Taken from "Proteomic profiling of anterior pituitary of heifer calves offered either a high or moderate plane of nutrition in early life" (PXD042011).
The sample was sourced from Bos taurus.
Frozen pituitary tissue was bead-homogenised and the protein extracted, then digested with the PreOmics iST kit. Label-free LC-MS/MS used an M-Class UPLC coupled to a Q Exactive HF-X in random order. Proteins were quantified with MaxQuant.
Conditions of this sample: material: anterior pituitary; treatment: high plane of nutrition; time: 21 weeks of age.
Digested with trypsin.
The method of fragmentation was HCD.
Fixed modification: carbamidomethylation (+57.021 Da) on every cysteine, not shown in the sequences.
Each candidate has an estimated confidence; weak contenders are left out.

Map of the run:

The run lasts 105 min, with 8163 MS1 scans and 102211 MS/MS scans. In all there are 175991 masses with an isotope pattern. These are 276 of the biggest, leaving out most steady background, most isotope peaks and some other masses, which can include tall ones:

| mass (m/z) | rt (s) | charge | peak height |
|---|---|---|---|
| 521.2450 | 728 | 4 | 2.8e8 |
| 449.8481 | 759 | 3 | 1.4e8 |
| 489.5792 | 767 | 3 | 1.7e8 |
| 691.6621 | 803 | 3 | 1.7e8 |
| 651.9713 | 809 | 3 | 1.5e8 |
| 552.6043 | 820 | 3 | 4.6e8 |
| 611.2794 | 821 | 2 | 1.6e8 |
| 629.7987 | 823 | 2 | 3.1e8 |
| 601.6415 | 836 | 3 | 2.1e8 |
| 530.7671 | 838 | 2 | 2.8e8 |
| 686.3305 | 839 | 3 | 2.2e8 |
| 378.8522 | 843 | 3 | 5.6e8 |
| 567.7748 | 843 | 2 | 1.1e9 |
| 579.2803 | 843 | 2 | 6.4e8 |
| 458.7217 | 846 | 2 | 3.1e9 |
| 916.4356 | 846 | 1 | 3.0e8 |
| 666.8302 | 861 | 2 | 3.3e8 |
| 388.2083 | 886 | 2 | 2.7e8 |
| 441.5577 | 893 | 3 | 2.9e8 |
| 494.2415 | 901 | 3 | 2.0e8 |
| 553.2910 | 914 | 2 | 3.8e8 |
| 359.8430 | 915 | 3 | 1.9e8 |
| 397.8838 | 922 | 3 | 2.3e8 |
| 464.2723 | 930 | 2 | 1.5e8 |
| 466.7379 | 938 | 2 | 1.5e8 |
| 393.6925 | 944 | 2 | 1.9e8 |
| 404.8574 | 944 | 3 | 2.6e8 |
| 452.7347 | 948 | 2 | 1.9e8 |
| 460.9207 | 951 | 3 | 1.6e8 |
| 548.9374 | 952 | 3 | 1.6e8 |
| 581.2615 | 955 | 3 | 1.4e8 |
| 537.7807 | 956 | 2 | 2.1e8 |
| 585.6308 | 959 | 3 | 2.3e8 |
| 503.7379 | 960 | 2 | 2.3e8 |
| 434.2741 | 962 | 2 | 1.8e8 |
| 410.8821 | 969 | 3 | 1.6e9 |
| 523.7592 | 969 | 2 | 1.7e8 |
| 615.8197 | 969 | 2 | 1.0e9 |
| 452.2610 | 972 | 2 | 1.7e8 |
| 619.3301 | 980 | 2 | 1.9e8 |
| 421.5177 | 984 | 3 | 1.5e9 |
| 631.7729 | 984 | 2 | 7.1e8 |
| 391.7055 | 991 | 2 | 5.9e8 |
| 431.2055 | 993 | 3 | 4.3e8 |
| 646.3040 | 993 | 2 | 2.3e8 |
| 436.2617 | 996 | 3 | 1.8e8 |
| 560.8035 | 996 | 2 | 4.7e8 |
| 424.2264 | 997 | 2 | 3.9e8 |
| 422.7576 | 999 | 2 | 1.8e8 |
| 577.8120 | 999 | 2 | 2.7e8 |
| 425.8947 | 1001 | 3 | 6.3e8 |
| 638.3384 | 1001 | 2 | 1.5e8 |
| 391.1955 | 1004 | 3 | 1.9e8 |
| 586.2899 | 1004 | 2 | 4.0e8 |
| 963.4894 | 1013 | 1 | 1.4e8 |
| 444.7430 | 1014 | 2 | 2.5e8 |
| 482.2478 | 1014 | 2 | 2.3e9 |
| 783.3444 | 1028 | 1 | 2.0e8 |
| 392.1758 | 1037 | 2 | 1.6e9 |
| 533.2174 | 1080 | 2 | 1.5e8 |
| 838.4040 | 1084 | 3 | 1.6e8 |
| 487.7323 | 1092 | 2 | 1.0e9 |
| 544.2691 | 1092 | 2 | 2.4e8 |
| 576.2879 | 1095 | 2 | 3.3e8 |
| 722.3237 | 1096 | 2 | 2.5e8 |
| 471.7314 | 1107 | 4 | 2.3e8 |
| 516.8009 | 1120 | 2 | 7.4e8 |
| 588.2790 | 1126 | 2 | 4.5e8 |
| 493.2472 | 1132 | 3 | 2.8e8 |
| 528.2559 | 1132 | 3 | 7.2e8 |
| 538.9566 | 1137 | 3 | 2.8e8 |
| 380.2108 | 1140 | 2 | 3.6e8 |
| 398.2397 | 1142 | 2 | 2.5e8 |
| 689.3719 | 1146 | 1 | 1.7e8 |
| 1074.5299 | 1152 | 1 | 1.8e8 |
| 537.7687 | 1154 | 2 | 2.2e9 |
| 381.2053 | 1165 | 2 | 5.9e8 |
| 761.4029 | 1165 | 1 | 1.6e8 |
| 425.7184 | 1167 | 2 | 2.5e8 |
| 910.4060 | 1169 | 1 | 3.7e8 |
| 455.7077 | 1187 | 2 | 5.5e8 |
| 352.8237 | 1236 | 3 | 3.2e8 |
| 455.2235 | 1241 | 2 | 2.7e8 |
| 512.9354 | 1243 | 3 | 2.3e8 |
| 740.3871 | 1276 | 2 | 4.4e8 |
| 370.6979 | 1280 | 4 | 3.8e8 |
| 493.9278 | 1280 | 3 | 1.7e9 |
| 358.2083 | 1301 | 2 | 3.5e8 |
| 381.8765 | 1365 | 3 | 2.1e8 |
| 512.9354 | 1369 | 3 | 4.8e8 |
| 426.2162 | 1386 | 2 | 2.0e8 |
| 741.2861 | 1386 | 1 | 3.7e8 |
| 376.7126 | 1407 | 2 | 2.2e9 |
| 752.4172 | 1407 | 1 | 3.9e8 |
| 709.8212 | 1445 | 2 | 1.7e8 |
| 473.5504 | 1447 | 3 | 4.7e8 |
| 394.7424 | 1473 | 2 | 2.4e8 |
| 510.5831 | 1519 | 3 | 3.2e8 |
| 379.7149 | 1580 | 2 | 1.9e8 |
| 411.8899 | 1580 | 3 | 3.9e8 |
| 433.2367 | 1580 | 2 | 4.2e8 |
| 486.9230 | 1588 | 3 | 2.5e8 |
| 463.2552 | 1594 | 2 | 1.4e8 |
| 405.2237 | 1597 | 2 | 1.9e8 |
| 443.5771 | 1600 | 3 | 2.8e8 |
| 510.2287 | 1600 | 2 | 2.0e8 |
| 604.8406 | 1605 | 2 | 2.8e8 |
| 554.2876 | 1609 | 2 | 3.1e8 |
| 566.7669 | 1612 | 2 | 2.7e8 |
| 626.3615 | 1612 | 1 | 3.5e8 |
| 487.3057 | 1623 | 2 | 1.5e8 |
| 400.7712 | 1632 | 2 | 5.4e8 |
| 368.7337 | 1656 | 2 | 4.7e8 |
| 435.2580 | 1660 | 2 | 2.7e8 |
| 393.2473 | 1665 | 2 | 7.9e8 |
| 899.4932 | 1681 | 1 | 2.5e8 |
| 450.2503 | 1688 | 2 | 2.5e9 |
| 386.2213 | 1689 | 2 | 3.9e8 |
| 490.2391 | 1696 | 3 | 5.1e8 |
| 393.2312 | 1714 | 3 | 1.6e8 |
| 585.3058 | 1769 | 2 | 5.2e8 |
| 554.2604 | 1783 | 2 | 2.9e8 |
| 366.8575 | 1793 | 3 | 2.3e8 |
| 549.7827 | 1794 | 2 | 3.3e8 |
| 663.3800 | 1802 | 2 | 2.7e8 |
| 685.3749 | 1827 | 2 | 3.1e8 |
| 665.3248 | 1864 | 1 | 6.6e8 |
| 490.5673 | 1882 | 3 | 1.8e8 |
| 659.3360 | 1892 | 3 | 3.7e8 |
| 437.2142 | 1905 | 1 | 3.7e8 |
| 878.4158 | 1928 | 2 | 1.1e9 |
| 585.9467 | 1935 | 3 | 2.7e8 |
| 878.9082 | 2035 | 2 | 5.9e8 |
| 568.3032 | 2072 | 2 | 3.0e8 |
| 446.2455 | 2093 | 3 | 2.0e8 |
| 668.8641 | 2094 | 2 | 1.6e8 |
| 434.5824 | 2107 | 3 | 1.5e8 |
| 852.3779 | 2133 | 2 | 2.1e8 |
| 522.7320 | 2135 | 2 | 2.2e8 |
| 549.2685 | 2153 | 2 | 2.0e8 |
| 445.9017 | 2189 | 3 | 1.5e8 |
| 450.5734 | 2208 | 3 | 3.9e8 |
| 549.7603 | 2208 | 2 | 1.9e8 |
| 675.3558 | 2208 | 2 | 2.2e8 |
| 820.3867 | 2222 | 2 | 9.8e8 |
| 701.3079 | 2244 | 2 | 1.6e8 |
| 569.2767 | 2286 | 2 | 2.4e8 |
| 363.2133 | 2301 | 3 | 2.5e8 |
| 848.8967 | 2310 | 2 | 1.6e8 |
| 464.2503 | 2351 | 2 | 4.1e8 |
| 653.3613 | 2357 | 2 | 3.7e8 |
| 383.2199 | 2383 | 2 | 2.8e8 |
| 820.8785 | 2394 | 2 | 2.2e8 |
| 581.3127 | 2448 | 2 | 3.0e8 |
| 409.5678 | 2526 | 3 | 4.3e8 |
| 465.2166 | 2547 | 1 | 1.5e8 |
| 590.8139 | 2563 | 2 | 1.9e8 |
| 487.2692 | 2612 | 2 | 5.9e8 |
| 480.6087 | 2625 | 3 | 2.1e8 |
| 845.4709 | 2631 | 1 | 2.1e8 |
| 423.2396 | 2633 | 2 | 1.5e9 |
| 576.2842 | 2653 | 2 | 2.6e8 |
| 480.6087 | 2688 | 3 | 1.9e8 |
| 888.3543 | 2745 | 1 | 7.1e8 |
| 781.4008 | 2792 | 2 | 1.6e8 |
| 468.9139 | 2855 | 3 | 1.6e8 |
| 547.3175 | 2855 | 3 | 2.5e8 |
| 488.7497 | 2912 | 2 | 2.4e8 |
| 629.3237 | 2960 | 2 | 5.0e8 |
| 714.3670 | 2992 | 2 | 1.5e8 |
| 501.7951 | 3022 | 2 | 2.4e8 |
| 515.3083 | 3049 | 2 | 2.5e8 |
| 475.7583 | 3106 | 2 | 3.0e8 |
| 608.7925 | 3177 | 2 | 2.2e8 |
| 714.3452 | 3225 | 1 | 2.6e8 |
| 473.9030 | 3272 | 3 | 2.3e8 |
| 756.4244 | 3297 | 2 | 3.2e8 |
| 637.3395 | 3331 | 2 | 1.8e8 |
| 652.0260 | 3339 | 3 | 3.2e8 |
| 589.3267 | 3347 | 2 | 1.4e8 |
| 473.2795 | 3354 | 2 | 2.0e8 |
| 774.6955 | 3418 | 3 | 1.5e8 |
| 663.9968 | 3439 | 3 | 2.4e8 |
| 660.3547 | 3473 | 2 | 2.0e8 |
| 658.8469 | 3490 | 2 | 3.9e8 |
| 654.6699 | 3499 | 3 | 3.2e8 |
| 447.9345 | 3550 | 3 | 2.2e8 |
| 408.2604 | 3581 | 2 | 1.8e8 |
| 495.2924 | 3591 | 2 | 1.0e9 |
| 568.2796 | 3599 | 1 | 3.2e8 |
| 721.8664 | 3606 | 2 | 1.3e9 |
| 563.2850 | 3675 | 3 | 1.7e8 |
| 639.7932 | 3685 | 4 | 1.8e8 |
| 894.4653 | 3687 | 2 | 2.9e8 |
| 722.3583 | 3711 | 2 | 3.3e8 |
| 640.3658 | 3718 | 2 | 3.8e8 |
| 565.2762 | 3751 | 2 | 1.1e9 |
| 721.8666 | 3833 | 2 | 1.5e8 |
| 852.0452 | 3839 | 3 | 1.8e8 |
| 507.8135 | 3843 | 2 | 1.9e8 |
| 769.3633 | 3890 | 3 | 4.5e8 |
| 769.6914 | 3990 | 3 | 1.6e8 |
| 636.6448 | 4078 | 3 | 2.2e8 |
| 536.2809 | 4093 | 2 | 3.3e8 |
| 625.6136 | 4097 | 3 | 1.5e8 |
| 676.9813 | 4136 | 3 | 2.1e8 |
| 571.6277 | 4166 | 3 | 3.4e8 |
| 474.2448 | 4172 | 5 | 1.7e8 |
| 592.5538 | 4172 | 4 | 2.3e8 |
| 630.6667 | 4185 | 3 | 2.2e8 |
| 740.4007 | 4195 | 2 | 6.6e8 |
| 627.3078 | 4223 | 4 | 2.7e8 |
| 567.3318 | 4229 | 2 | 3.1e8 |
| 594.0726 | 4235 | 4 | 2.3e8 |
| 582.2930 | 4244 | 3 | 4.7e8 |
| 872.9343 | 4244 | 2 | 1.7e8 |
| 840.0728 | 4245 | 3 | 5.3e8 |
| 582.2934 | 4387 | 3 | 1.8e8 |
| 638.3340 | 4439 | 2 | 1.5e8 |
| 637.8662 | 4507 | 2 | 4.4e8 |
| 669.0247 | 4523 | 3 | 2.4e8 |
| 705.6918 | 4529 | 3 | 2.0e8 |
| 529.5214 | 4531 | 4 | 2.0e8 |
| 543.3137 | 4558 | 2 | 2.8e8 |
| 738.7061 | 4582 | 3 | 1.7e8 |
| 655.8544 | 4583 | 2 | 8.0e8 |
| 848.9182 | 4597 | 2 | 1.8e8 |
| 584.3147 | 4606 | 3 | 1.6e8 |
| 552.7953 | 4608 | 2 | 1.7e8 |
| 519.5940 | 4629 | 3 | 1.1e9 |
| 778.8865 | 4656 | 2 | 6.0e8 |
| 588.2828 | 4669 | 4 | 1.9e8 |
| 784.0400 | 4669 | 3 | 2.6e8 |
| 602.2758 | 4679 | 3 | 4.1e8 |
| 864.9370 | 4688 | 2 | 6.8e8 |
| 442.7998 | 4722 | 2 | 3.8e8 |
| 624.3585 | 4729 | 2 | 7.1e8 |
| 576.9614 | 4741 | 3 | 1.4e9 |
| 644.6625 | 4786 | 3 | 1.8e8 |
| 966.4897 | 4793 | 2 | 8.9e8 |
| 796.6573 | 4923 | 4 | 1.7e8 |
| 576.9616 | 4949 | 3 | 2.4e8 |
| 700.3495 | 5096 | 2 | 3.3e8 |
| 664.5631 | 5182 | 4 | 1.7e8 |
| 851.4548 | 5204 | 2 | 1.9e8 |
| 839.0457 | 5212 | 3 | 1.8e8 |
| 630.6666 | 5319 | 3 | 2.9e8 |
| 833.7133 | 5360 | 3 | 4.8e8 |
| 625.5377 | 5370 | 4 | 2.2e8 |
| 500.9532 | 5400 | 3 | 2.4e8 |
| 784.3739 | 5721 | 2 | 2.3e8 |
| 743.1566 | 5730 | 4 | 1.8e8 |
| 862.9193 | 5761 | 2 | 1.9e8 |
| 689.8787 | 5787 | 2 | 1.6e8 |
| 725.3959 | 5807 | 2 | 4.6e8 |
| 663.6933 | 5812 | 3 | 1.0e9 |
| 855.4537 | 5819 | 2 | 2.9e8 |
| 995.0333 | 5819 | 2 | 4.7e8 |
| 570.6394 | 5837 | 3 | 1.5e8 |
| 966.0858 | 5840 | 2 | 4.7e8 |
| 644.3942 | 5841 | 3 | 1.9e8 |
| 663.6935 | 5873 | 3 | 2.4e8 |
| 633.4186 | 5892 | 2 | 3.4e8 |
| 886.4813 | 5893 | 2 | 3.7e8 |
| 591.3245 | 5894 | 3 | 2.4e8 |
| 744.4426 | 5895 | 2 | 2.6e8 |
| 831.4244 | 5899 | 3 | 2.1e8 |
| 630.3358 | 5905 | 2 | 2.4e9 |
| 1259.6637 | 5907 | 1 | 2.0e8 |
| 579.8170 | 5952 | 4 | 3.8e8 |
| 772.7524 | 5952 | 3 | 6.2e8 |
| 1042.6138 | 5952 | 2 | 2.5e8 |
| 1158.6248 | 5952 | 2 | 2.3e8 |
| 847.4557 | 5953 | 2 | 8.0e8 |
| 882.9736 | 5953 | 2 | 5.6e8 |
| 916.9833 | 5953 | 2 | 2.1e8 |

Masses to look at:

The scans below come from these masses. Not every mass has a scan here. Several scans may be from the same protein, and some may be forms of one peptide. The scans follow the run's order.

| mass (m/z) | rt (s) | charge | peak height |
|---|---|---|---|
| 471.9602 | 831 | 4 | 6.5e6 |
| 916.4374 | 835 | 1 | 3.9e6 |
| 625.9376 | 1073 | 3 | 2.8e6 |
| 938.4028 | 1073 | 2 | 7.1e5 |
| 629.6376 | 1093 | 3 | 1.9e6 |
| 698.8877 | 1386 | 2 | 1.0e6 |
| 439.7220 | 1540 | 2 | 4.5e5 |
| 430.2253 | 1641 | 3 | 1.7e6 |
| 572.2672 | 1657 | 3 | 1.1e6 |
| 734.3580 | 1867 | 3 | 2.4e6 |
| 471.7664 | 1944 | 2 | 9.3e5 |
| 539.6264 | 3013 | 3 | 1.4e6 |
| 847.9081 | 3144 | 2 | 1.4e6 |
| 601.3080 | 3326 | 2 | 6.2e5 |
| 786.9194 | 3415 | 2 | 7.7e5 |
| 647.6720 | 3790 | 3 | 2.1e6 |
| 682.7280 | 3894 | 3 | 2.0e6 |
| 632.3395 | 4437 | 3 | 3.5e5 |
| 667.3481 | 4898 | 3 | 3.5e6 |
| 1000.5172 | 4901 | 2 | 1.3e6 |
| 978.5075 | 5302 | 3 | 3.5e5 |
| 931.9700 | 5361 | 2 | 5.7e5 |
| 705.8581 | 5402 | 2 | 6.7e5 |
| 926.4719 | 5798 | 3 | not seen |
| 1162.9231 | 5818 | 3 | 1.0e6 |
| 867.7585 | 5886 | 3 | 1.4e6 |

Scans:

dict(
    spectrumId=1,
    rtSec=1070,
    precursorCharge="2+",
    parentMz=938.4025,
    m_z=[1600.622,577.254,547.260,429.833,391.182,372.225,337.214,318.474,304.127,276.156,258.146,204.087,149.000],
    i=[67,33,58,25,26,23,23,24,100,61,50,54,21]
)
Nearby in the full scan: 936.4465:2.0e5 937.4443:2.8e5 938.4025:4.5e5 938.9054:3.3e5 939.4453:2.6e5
Assignment: RFQDSEFSSSQGEDEK (probable)
Protein: Family with sequence similarity 169 member A (FAM169A, A0A3Q1LX85)
Peak assignments: y2-H2O = 258.146; y2 = 276.156; y3 = 391.182; b4 = 547.260; y5 = 577.254; b14 = 1600.622

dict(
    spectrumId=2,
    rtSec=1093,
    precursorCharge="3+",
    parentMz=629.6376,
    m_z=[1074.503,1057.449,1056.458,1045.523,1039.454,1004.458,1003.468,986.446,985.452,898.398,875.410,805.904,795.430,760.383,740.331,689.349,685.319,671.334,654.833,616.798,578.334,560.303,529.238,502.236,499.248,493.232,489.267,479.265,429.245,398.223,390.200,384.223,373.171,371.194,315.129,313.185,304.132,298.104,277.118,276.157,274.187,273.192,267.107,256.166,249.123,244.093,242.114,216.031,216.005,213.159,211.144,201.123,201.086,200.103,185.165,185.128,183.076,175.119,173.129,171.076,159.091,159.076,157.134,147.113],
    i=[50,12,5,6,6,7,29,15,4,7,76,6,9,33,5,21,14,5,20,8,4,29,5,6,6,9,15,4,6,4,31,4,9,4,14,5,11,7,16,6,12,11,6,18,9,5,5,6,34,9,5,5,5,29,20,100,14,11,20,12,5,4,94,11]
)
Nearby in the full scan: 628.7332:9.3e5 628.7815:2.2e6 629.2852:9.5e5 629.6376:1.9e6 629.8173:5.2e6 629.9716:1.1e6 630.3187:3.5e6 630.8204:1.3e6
Assignment: FELQHGTEEQREEVR (confident)
Protein: Pre-mRNA-processing factor 6 (PRPF6, Q2KJJ0)
Peak assignments: y1 = 175.119; a2 = 249.123; y2 = 274.187; b2 = 277.118; b3 = 390.200; y10(2+) = 616.798; y11(2+) = 685.319; y13(2+) = 805.904; y8 = 1074.503
Probably co-isolated: ALAQDAEAVNEK/2 at m/z 629.82, with y1 = 147.113; b2 = 185.128; b3 = 256.166; y2 = 276.157; b4 = 384.223; y4 = 489.267; b5 = 499.248; y5 = 560.303; y6 = 689.349; y7 = 760.383; y8 = 875.410; y9 = 1003.468

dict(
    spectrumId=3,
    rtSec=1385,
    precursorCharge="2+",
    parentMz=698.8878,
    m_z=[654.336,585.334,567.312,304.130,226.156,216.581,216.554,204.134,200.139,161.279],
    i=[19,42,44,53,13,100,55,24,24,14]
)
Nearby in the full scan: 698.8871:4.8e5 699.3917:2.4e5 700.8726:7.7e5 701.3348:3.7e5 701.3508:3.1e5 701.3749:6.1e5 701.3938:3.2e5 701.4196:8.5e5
Assignment: AKSETILSPPPEK (probable)
Protein: Core histone macro-H2A (MACROH2A2, Q1LZ92)
Peak assignments: b2 = 200.139; y5 = 567.312; y6 = 654.336

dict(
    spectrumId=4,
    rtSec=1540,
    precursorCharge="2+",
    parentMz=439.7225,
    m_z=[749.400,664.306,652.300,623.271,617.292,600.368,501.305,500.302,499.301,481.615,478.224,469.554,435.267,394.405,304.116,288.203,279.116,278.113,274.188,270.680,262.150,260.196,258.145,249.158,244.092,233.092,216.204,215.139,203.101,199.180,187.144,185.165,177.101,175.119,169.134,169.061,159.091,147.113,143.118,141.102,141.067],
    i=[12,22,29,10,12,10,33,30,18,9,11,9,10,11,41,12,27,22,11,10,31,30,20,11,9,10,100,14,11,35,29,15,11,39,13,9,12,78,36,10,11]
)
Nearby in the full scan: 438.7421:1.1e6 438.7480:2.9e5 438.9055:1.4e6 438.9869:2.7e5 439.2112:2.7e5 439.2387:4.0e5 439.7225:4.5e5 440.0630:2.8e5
Assignment: LTWTDSR (possible)
Protein: Interleukin 6 cytokine family signal transducer (IL6ST, E1BD36), if the peptide is right
Peak assignments: imm. W = 159.091; y1 = 175.119; a2 = 187.144; b2 = 215.139; y2 = 262.150; y4 = 478.224; b5 = 617.292; y5 = 664.306

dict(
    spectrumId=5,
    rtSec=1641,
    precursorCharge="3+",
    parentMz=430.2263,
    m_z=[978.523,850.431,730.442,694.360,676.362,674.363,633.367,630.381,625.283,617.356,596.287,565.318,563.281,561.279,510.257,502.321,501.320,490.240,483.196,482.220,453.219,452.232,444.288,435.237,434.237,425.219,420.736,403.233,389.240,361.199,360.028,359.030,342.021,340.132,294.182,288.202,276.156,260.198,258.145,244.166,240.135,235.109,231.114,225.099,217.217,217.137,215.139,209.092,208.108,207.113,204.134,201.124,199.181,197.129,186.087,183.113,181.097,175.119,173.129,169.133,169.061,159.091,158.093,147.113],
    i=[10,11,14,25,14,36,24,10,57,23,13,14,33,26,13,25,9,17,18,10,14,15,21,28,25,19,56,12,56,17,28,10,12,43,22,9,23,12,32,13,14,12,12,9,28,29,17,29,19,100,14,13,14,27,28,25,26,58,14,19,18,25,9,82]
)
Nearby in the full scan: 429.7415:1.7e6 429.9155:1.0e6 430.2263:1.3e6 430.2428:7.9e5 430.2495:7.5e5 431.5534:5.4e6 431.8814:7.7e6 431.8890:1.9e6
Assignment: QFSHLIESTAR (probable)
Protein: Small ribosomal subunit protein uS2m (MRPS2, P82923)
Peak assignments: y1-NH3 = 158.093; y1 = 175.119; y4 = 434.237; b4-H2O = 482.220; b4-NH3 = 483.196; y5 = 563.281; b5-NH3 = 596.287; y6 = 676.362

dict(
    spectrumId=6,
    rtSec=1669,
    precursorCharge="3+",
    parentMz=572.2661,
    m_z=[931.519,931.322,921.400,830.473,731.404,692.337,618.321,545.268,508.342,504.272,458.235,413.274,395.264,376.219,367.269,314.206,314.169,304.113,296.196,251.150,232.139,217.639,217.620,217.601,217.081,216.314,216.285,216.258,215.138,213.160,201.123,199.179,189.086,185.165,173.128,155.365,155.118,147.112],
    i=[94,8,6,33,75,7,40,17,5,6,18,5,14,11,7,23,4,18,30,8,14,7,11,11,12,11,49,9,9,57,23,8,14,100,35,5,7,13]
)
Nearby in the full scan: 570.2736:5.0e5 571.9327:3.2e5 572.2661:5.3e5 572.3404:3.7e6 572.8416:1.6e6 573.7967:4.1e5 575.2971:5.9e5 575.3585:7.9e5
Assignment: no confident match

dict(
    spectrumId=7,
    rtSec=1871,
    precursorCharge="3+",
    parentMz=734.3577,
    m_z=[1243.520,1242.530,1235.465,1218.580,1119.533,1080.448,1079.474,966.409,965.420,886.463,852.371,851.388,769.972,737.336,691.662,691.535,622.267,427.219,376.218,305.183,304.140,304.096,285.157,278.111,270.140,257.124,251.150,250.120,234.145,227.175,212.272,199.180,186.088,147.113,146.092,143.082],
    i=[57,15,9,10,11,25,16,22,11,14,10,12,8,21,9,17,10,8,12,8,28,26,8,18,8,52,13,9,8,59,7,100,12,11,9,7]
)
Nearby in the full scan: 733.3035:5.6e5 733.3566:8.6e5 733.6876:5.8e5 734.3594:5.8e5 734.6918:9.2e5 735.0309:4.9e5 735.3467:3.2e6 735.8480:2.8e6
Assignment: not identified

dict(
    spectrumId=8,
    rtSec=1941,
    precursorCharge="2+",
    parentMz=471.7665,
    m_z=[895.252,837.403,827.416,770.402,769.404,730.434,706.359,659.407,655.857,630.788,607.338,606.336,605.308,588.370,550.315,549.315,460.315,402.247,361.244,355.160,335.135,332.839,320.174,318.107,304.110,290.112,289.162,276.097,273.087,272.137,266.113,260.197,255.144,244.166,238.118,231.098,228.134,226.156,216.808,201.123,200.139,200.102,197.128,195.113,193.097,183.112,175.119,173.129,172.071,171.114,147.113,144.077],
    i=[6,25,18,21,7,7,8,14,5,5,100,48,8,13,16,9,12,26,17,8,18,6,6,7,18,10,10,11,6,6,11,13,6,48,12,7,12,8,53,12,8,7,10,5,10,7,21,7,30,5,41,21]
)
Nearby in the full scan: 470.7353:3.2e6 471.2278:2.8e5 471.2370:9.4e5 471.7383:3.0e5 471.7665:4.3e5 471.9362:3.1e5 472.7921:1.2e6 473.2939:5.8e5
Assignment: [Gln->pyro-Glu]-QTAAQVTLK (confident)
Protein: Core histone macro-H2A (MACROH2A2, Q1LZ92)
Peak assignments: y1 = 147.113; y2 = 260.197; b3-H2O = 266.113; b4 = 355.160; y3 = 361.244; y4 = 460.315; y5 = 588.370; y6 = 659.407

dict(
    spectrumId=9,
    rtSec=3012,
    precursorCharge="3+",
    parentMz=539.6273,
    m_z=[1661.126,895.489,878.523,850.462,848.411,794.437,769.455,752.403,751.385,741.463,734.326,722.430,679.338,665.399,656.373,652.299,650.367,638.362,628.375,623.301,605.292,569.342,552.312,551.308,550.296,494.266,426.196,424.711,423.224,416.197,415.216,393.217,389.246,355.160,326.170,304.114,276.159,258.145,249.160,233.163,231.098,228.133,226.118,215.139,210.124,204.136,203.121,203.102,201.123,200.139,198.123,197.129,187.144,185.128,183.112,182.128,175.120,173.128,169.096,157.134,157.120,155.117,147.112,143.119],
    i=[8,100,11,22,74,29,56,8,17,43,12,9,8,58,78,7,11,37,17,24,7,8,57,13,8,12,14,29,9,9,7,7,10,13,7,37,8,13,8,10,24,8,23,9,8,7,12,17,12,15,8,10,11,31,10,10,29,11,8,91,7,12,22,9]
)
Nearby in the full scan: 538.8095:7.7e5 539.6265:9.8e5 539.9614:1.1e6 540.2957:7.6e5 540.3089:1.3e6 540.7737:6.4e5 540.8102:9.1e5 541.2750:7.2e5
Assignment: IRELGSLPQEAFEK (confident)
Protein: Structural maintenance of chromosomes protein 3 (SMC3, O97594)
Peak assignments: y1 = 147.112; y2-H2O = 258.145; y2 = 276.159; int(PQE) = 355.160; y7-NH3(2+) = 416.197; y3 = 423.224; y7(2+) = 424.711; int(PQEA) = 426.196; y4 = 494.266; b5-NH3 = 552.312; b5 = 569.342; y5-H2O = 605.292; y5 = 623.301; a6 = 628.375; b6-H2O = 638.362; b6 = 656.373; y6-NH3 = 734.326; a7 = 741.463; y13(2+) = 752.403; b7 = 769.455; y7 = 848.411

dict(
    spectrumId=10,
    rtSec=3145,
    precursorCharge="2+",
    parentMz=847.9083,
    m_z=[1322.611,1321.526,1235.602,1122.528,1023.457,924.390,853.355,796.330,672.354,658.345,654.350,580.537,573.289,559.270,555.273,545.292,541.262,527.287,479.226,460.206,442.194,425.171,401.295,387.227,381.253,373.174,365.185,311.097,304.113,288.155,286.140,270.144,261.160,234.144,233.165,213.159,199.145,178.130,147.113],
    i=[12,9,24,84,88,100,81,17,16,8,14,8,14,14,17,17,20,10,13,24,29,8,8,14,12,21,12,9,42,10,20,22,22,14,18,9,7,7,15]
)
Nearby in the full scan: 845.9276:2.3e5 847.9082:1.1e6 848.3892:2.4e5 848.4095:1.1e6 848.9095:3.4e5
Assignment: IGDSSIVVAGGMENMSK (confident)
Protein: Acetyl-CoA acetyltransferase 2 (ACAT2, Q17QI3)
Peak assignments: y1 = 147.113; int(VV) = 199.145; int(IV) = 213.159; y2 = 234.144; int(SSI-H2O) = 270.144; b3 = 286.140; int(SSI) = 288.155; y3 = 365.185; b4 = 373.174; int(SSIV) = 387.227; b5-H2O = 442.194; b5 = 460.206; y4 = 479.226; a6 = 545.292; b6-H2O = 555.273; b6 = 573.289; b7-H2O = 654.350; b7 = 672.354; y7 = 796.330; y8 = 853.355; y9 = 924.390; y10 = 1023.457; y11 = 1122.528; y12 = 1235.602

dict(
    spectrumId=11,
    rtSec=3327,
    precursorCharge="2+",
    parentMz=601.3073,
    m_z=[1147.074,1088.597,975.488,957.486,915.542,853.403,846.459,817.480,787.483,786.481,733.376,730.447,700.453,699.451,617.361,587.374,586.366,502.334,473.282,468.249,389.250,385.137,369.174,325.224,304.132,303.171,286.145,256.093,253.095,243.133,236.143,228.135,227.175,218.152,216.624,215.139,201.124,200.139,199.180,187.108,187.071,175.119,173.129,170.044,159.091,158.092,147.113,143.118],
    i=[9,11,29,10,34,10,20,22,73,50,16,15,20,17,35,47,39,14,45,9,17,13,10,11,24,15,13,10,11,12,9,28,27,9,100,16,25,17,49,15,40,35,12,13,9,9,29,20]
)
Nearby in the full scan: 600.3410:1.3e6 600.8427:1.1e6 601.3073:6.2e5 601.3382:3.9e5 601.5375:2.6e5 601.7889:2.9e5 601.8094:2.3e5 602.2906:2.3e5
Assignment: [Gln->pyro-Glu]-QSGESIDIITR (confident)
Protein: DNA damage-binding protein 1 (DDB1, A1A4K3)
Peak assignments: y1-NH3 = 158.092; y1 = 175.119; b3 = 256.093; b4 = 385.137; y3 = 389.250; y4 = 502.334; y5 = 617.361; y6 = 730.447; y7 = 817.480

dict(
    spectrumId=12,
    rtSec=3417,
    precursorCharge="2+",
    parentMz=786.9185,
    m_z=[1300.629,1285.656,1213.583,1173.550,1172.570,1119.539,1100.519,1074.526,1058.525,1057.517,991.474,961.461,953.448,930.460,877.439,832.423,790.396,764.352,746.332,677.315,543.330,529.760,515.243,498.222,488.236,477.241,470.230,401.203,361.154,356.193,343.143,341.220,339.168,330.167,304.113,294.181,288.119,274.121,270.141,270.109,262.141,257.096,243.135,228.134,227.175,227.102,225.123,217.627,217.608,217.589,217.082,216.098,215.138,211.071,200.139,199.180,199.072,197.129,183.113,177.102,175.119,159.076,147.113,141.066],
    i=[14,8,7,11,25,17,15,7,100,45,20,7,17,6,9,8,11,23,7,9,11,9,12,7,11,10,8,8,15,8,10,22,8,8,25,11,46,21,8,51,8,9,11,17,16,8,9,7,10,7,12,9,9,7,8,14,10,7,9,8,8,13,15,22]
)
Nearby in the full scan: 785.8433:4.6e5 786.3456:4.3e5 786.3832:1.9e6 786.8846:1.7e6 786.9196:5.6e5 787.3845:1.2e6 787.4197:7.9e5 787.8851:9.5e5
Assignment: LLNLQNLSAESQSR (confident)
Protein: ATP-dependent RNA helicase SUPV3L1, mitochondrial (SUPV3L1, A0AAF6DLT1)
Peak assignments: y1 = 175.119; a2 = 199.180; b2 = 227.175; b3 = 341.220; y4 = 477.241; y6 = 677.315; y7 = 764.352; y8 = 877.439; y9 = 991.474; y10 = 1119.539

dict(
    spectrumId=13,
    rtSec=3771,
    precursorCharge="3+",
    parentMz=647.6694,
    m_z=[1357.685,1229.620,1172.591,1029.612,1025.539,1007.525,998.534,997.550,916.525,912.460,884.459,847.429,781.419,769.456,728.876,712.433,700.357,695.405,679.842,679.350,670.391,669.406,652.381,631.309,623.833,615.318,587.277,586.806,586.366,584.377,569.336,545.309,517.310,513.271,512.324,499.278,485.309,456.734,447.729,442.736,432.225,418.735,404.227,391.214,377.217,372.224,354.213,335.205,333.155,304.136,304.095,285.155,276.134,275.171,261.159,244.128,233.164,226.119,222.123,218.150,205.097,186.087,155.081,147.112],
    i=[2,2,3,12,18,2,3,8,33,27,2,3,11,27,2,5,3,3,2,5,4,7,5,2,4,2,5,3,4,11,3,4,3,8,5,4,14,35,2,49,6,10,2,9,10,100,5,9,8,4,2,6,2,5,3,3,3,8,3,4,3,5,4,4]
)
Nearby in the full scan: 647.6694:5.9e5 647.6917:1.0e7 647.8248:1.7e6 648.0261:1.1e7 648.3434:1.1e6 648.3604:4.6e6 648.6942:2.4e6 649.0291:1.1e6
Assignment: IGQQIDREAGDSVTPPQK via the M+2 peak (unlikely)
Protein: Origin recognition complex subunit 6 (ORC6, Q2HJF3), if the peptide is right
Peak assignments: y1 = 147.112; y2 = 275.171; y6(2+) = 335.205; y3-H2O = 354.213; y3 = 372.224

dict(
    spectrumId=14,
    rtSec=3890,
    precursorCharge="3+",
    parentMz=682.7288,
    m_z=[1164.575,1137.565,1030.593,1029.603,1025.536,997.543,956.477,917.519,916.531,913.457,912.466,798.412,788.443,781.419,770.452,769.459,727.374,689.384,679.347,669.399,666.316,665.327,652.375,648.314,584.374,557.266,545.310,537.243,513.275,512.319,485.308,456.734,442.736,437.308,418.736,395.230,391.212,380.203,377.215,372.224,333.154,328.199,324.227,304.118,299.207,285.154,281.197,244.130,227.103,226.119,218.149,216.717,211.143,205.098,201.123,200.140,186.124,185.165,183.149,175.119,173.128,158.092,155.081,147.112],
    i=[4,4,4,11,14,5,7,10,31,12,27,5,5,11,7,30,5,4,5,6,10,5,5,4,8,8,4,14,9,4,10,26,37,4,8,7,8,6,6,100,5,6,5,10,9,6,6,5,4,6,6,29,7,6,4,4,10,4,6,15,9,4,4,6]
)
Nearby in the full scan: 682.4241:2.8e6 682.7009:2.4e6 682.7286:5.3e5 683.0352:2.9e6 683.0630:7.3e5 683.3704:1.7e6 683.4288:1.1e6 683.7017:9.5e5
Assignment: GKLPLLLVANAGTAAVGHTDK (probable)
Protein: Pyridoxal-dependent decarboxylase domain-containing protein 1 (PDXDC1, A7MBC2)
Peak assignments: y1 = 147.112; b2 = 186.124; y2-H2O = 244.130; b3-H2O = 281.197; b3 = 299.207; y5 = 557.266; y7 = 727.374; y8 = 798.412; y10 = 956.477

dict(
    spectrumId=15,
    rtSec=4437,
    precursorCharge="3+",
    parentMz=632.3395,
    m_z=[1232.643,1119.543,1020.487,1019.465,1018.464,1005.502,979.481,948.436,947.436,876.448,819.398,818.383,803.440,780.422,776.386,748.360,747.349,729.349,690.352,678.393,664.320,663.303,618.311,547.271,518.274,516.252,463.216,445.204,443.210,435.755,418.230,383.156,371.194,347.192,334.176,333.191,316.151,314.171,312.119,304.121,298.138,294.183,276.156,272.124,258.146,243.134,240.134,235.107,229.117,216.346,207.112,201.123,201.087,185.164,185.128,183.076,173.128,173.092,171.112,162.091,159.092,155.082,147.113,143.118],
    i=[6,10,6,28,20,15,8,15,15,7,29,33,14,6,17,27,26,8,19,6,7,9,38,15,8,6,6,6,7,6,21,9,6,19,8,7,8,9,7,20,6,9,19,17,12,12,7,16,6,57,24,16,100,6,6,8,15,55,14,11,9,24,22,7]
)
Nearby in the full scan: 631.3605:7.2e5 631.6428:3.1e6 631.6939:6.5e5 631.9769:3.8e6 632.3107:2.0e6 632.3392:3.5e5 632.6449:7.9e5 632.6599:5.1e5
Assignment: QHVVSVEEALLATGQWK (possible)
Protein: Thrombospondin-1 (THBS1, Q28178), if the peptide is right
Peak assignments: y1 = 147.113; imm. W = 159.092; b5(2+) = 276.156; y2 = 333.191; y4 = 518.274; y6 = 690.352; y7 = 803.440; b9 = 979.481
Probably co-isolated: AELEYGLVAEAEAEAAEK/3 at m/z 631.64, with b2 = 201.087; b3 = 314.171; y3 = 347.192; y4 = 418.230; b4 = 443.210; y5 = 547.271; y6 = 618.311; y7 = 747.349; b7 = 776.386; y8 = 818.383; y9 = 947.436; y10 = 1018.464

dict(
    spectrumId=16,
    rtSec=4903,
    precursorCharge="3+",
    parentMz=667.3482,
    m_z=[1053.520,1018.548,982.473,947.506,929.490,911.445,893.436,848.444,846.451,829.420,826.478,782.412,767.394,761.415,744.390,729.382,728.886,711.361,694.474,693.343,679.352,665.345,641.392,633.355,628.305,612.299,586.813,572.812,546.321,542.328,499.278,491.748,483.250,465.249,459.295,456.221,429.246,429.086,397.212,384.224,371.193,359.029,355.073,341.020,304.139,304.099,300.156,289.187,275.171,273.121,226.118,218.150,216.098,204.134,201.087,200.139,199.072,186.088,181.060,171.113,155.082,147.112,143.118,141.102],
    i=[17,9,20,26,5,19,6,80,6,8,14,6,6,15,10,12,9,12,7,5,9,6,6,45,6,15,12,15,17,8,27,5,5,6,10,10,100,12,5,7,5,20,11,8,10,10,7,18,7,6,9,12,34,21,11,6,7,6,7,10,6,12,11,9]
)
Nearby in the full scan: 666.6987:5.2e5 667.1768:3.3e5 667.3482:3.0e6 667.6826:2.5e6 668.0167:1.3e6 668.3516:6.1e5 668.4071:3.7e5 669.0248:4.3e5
Assignment: SQGPLEVAEAAVSQSSGLAAK (confident)
Protein: Core histone macro-H2A (MACROH2A2, Q1LZ92)
Peak assignments: int(VA-CO) = 143.118; y1 = 147.112; int(GP) = 155.082; int(VA) = 171.113; int(QG) = 186.088; b2-NH3 = 199.072; y2-H2O = 200.139; int(AE) = 201.087; b2 = 216.098; y2 = 218.150; b3 = 273.121; y3 = 289.187; int(EVA) = 300.156; int(VAEA) = 371.193; y5 = 459.295; b5-H2O = 465.249; b5 = 483.250; y6 = 546.321; b6 = 612.299; y7 = 633.355; b7-H2O = 693.343; b7 = 711.361; y8-NH3 = 744.390; y8 = 761.415; b8 = 782.412; y9 = 848.444; b9-H2O = 893.436; b9 = 911.445; y10-H2O = 929.490; y10 = 947.506; b10 = 982.473; y11 = 1018.548; b11 = 1053.520

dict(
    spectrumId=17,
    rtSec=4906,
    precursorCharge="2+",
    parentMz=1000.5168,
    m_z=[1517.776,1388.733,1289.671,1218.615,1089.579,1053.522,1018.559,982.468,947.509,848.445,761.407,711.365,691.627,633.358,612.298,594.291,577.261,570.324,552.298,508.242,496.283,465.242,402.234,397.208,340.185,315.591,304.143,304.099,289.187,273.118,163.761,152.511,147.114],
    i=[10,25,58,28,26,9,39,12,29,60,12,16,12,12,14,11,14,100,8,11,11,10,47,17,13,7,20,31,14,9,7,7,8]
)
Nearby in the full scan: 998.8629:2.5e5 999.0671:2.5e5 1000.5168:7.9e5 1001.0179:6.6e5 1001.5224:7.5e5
Same neutral mass as scan 16, at another charge and at about the same time. Recurring here: that scan's b11, y1, y3, y7, y8, y9, y10 and y11.
Assignment: SQGPLEVAEAAVSQSSGLAAK (confident)
Protein: Core histone macro-H2A (MACROH2A2, Q1LZ92)
Peak assignments: y1 = 147.114; b3 = 273.118; y3 = 289.187; int(PLE) = 340.185; int(GPLE) = 397.208; b5-H2O = 465.242; b6-H2O = 594.291; b6 = 612.298; y7 = 633.358; b7 = 711.365; y8 = 761.407; y9 = 848.445; y10 = 947.509; b10 = 982.468; y11 = 1018.559; b11 = 1053.522; y12 = 1089.579; y13 = 1218.615; y14 = 1289.671; y15 = 1388.733; y16 = 1517.776

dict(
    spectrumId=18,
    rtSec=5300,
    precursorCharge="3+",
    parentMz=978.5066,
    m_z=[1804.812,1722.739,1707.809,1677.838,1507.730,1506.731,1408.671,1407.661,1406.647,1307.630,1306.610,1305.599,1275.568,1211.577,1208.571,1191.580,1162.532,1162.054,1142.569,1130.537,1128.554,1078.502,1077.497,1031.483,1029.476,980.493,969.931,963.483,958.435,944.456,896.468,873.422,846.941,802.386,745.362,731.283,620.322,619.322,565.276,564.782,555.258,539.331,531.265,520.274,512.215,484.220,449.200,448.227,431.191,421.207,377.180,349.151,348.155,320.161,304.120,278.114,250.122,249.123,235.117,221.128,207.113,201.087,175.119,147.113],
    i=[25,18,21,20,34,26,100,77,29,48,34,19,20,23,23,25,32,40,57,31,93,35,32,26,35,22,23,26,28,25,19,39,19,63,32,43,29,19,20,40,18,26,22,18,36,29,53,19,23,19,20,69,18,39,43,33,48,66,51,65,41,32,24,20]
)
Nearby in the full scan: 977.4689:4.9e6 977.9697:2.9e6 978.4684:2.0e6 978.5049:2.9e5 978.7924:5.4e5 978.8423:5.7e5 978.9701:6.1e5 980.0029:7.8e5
Assignment: RAAVAPEEVSEVIFGHVLAAGCGQNPVR (possible)
Protein: Acetyl-CoA acetyltransferase 2 (ACAT2, Q17QI3), if the peptide is right
Peak assignments: y1 = 175.119; b16(2+) = 846.941; b17(2+) = 896.468; y9 = 958.435; y10 = 1029.476; y11 = 1142.569

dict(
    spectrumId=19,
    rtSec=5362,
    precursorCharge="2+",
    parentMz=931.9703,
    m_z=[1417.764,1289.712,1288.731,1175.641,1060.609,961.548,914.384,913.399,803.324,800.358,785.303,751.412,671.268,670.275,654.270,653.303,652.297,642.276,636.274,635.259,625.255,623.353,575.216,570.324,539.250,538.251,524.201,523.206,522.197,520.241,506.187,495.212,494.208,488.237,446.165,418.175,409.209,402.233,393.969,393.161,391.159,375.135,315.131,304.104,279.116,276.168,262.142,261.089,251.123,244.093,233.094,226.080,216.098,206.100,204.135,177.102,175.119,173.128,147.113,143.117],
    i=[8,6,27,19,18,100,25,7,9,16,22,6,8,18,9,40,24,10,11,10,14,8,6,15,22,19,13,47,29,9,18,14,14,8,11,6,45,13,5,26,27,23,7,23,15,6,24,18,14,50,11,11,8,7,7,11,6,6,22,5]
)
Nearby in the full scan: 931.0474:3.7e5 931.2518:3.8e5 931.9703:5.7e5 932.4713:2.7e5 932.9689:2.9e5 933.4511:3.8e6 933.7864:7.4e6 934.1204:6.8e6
Assignment: MENAELDVPIQSIFTR (confident)
Protein: Thrombospondin-1 (THBS1, Q28178)
Peak assignments: y1 = 175.119; a2 = 233.094; b2 = 261.089; y2 = 276.168; int(ENA) = 315.131; b3 = 375.135; a4 = 418.175; b4 = 446.165; b5 = 575.216; y5 = 623.353; b6-H2O = 670.275; b6-NH3 = 671.268; y6 = 751.412; b7-H2O = 785.303; b7 = 803.324; y8 = 961.548; y9 = 1060.609; y10 = 1175.641; y11 = 1288.731; y12 = 1417.764

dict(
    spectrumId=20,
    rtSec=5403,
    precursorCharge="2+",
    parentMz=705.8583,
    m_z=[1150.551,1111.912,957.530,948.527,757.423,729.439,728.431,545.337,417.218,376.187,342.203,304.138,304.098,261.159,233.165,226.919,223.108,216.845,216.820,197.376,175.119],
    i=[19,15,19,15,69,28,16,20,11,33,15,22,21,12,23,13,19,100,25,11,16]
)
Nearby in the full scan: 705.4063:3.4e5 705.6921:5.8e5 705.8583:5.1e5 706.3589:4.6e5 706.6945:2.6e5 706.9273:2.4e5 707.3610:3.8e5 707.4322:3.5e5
Assignment: FLDMFPDASLVR (probable)
Protein: ATP-dependent RNA helicase SUPV3L1, mitochondrial (SUPV3L1, A0AAF6DLT1)
Peak assignments: y1 = 175.119; a2 = 233.165; b2 = 261.159; b3 = 376.187; y5 = 545.337; y7 = 757.423; y10 = 1150.551

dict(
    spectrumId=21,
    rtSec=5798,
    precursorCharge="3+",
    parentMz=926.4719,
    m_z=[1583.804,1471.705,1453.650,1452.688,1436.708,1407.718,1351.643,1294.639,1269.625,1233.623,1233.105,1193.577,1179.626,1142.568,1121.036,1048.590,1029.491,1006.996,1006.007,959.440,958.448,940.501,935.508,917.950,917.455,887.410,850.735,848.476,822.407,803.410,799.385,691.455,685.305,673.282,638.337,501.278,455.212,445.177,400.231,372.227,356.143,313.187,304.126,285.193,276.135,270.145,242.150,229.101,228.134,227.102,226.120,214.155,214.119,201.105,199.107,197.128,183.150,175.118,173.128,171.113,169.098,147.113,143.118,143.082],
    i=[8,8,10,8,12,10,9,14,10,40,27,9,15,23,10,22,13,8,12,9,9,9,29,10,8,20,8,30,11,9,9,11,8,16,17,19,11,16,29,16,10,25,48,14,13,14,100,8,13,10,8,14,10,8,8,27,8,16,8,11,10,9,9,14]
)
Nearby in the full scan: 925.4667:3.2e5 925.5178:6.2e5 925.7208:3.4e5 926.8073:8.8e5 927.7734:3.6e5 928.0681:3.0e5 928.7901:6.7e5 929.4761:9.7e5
Assignment: AAVAPEEVSEVIFGHVLAAGCGQNPVR (probable)
Protein: Acetyl-CoA acetyltransferase 2 (ACAT2, Q17QI3)
Peak assignments: b2 = 143.082; y1 = 175.118; a3 = 214.155; b3 = 242.150; a4 = 285.193; b4 = 313.187; int(PEE) = 356.143; int(PEEV) = 455.212; y8 = 887.410; y9 = 958.448; y19(2+) = 1006.007; y10 = 1029.491; y11 = 1142.568; y23(2+) = 1233.105

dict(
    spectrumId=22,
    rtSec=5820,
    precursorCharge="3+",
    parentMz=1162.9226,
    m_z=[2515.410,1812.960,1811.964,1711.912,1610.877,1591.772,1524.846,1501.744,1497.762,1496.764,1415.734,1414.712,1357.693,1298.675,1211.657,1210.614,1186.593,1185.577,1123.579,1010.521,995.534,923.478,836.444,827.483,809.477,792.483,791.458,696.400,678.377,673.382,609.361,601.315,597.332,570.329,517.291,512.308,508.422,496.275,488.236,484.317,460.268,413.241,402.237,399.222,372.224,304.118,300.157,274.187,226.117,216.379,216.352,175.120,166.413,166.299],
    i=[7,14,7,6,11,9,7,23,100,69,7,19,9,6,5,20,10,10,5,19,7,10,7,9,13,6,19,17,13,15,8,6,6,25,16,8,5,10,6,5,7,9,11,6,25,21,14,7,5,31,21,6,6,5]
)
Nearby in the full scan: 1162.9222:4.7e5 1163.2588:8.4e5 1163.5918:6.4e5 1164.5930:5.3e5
Assignment: ESGPSLVKPSQTLSLTCTVSGFSLSSYGVGWVR (probable)
Protein: Ig-like domain-containing protein (G3N1H5)
Peak assignments: y1 = 175.120; y2 = 274.187; y3 = 460.268; y4 = 517.291; y6 = 673.382; y7 = 836.444; y8 = 923.478; y9 = 1010.521; y10 = 1123.579; y11 = 1210.614; y12 = 1357.693; y13 = 1414.712; y14 = 1501.744; b15 = 1524.846
Probably co-isolated: LGEIVTTIPTIGFNVETVEYK/2 at m/z 1162.12, with b3 = 300.157; b4 = 413.241; b5 = 512.308; y10 = 1185.577; y13 = 1496.764

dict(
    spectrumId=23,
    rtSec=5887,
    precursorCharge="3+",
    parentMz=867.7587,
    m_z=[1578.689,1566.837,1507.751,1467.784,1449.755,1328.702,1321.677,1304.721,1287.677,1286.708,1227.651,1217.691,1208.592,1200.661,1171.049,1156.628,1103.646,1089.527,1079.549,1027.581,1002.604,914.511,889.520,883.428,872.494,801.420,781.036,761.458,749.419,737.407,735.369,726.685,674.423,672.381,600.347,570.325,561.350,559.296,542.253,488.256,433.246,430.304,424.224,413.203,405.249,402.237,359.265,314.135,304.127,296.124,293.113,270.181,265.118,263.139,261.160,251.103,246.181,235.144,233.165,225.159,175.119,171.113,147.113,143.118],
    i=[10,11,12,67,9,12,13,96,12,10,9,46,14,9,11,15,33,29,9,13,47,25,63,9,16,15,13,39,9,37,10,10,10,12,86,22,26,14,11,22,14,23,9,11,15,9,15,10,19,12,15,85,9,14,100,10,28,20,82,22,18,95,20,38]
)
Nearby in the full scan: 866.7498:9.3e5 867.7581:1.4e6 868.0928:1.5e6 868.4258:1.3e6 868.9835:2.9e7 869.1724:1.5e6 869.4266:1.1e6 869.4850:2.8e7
Assignment: IFYPDTVEEWLEENVHPSLQR (confident)
Protein: Hexosaminidase D (HEXD, A0AAA9T1D8)
Peak assignments: y1 = 175.119; a2 = 233.165; b2 = 261.160; int(PDT-H2O) = 296.124; int(PDT) = 314.135; int(PDTV) = 413.203; b3 = 424.224; y5 = 600.347; y18(3+) = 726.685; y6 = 737.407; y19(3+) = 781.036; y14(2+) = 883.428; y9 = 1079.549; y18(2+) = 1089.527; y19(2+) = 1171.049; y10 = 1208.592; y11 = 1321.677; y12 = 1507.751

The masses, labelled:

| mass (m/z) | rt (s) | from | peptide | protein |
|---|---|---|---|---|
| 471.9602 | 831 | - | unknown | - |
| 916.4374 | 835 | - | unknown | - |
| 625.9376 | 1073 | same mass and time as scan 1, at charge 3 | RFQDSEFSSSQGEDEK | FAM169A |
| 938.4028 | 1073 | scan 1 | RFQDSEFSSSQGEDEK | FAM169A |
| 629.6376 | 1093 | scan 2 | FELQHGTEEQREEVR | PRPF6 |
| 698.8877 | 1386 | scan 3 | AKSETILSPPPEK | MACROH2A2 |
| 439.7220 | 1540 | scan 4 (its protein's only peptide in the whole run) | LTWTDSR (only a guess) | IL6ST, if the peptide is right (rests on one peptide) |
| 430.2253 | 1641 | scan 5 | QFSHLIESTAR | MRPS2 |
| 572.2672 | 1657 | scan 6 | unknown | - |
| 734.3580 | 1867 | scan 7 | unknown | - |
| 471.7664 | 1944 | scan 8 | [Gln->pyro-Glu]-QTAAQVTLK | MACROH2A2 |
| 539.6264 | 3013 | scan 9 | IRELGSLPQEAFEK | SMC3 |
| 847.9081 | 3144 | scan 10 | IGDSSIVVAGGMENMSK | ACAT2 |
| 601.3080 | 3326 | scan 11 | [Gln->pyro-Glu]-QSGESIDIITR | DDB1 |
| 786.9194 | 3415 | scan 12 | LLNLQNLSAESQSR | SUPV3L1 |
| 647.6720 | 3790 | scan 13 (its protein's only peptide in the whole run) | IGQQIDREAGDSVTPPQK via the M+2 peak (only a guess) | ORC6, if the peptide is right (rests on one peptide) |
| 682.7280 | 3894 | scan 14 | GKLPLLLVANAGTAAVGHTDK | PDXDC1 |
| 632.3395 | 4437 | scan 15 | QHVVSVEEALLATGQWK (uncertain) | THBS1, if the peptide is right |
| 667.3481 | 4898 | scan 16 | SQGPLEVAEAAVSQSSGLAAK | MACROH2A2 |
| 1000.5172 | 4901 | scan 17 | SQGPLEVAEAAVSQSSGLAAK | MACROH2A2 |
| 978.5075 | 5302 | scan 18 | RAAVAPEEVSEVIFGHVLAAGCGQNPVR (uncertain) | ACAT2, if the peptide is right |
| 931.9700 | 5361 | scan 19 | MENAELDVPIQSIFTR | THBS1 |
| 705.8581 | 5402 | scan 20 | FLDMFPDASLVR | SUPV3L1 |
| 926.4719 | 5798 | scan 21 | AAVAPEEVSEVIFGHVLAAGCGQNPVR | ACAT2 |
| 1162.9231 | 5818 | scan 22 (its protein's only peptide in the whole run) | ESGPSLVKPSQTLSLTCTVSGFSLSSYGVGWVR | Ig-like domain-containing protein (G3N1H5) (rests on one peptide) |
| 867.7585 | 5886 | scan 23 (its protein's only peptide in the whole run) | IFYPDTVEEWLEENVHPSLQR | HEXD (rests on one peptide) |

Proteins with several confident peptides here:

- Scans 3, 8, 16 and 17: 3 peptides of Core histone macro-H2A (MACROH2A2, Q1LZ92). These scans cover residues 122-134, 251-271 and 324-332 of its 372 residues.
- Scans 10 and 21: 2 peptides of Acetyl-CoA acetyltransferase 2 (ACAT2, Q17QI3). These scans cover residues 45-71 and 108-124 of its 397 residues. Scan 18 may belong here too.
- Scans 12 and 20: 2 peptides of ATP-dependent RNA helicase SUPV3L1, mitochondrial (SUPV3L1, A0AAF6DLT1). These scans cover residues 646-657 and 686-699 of its 787 residues.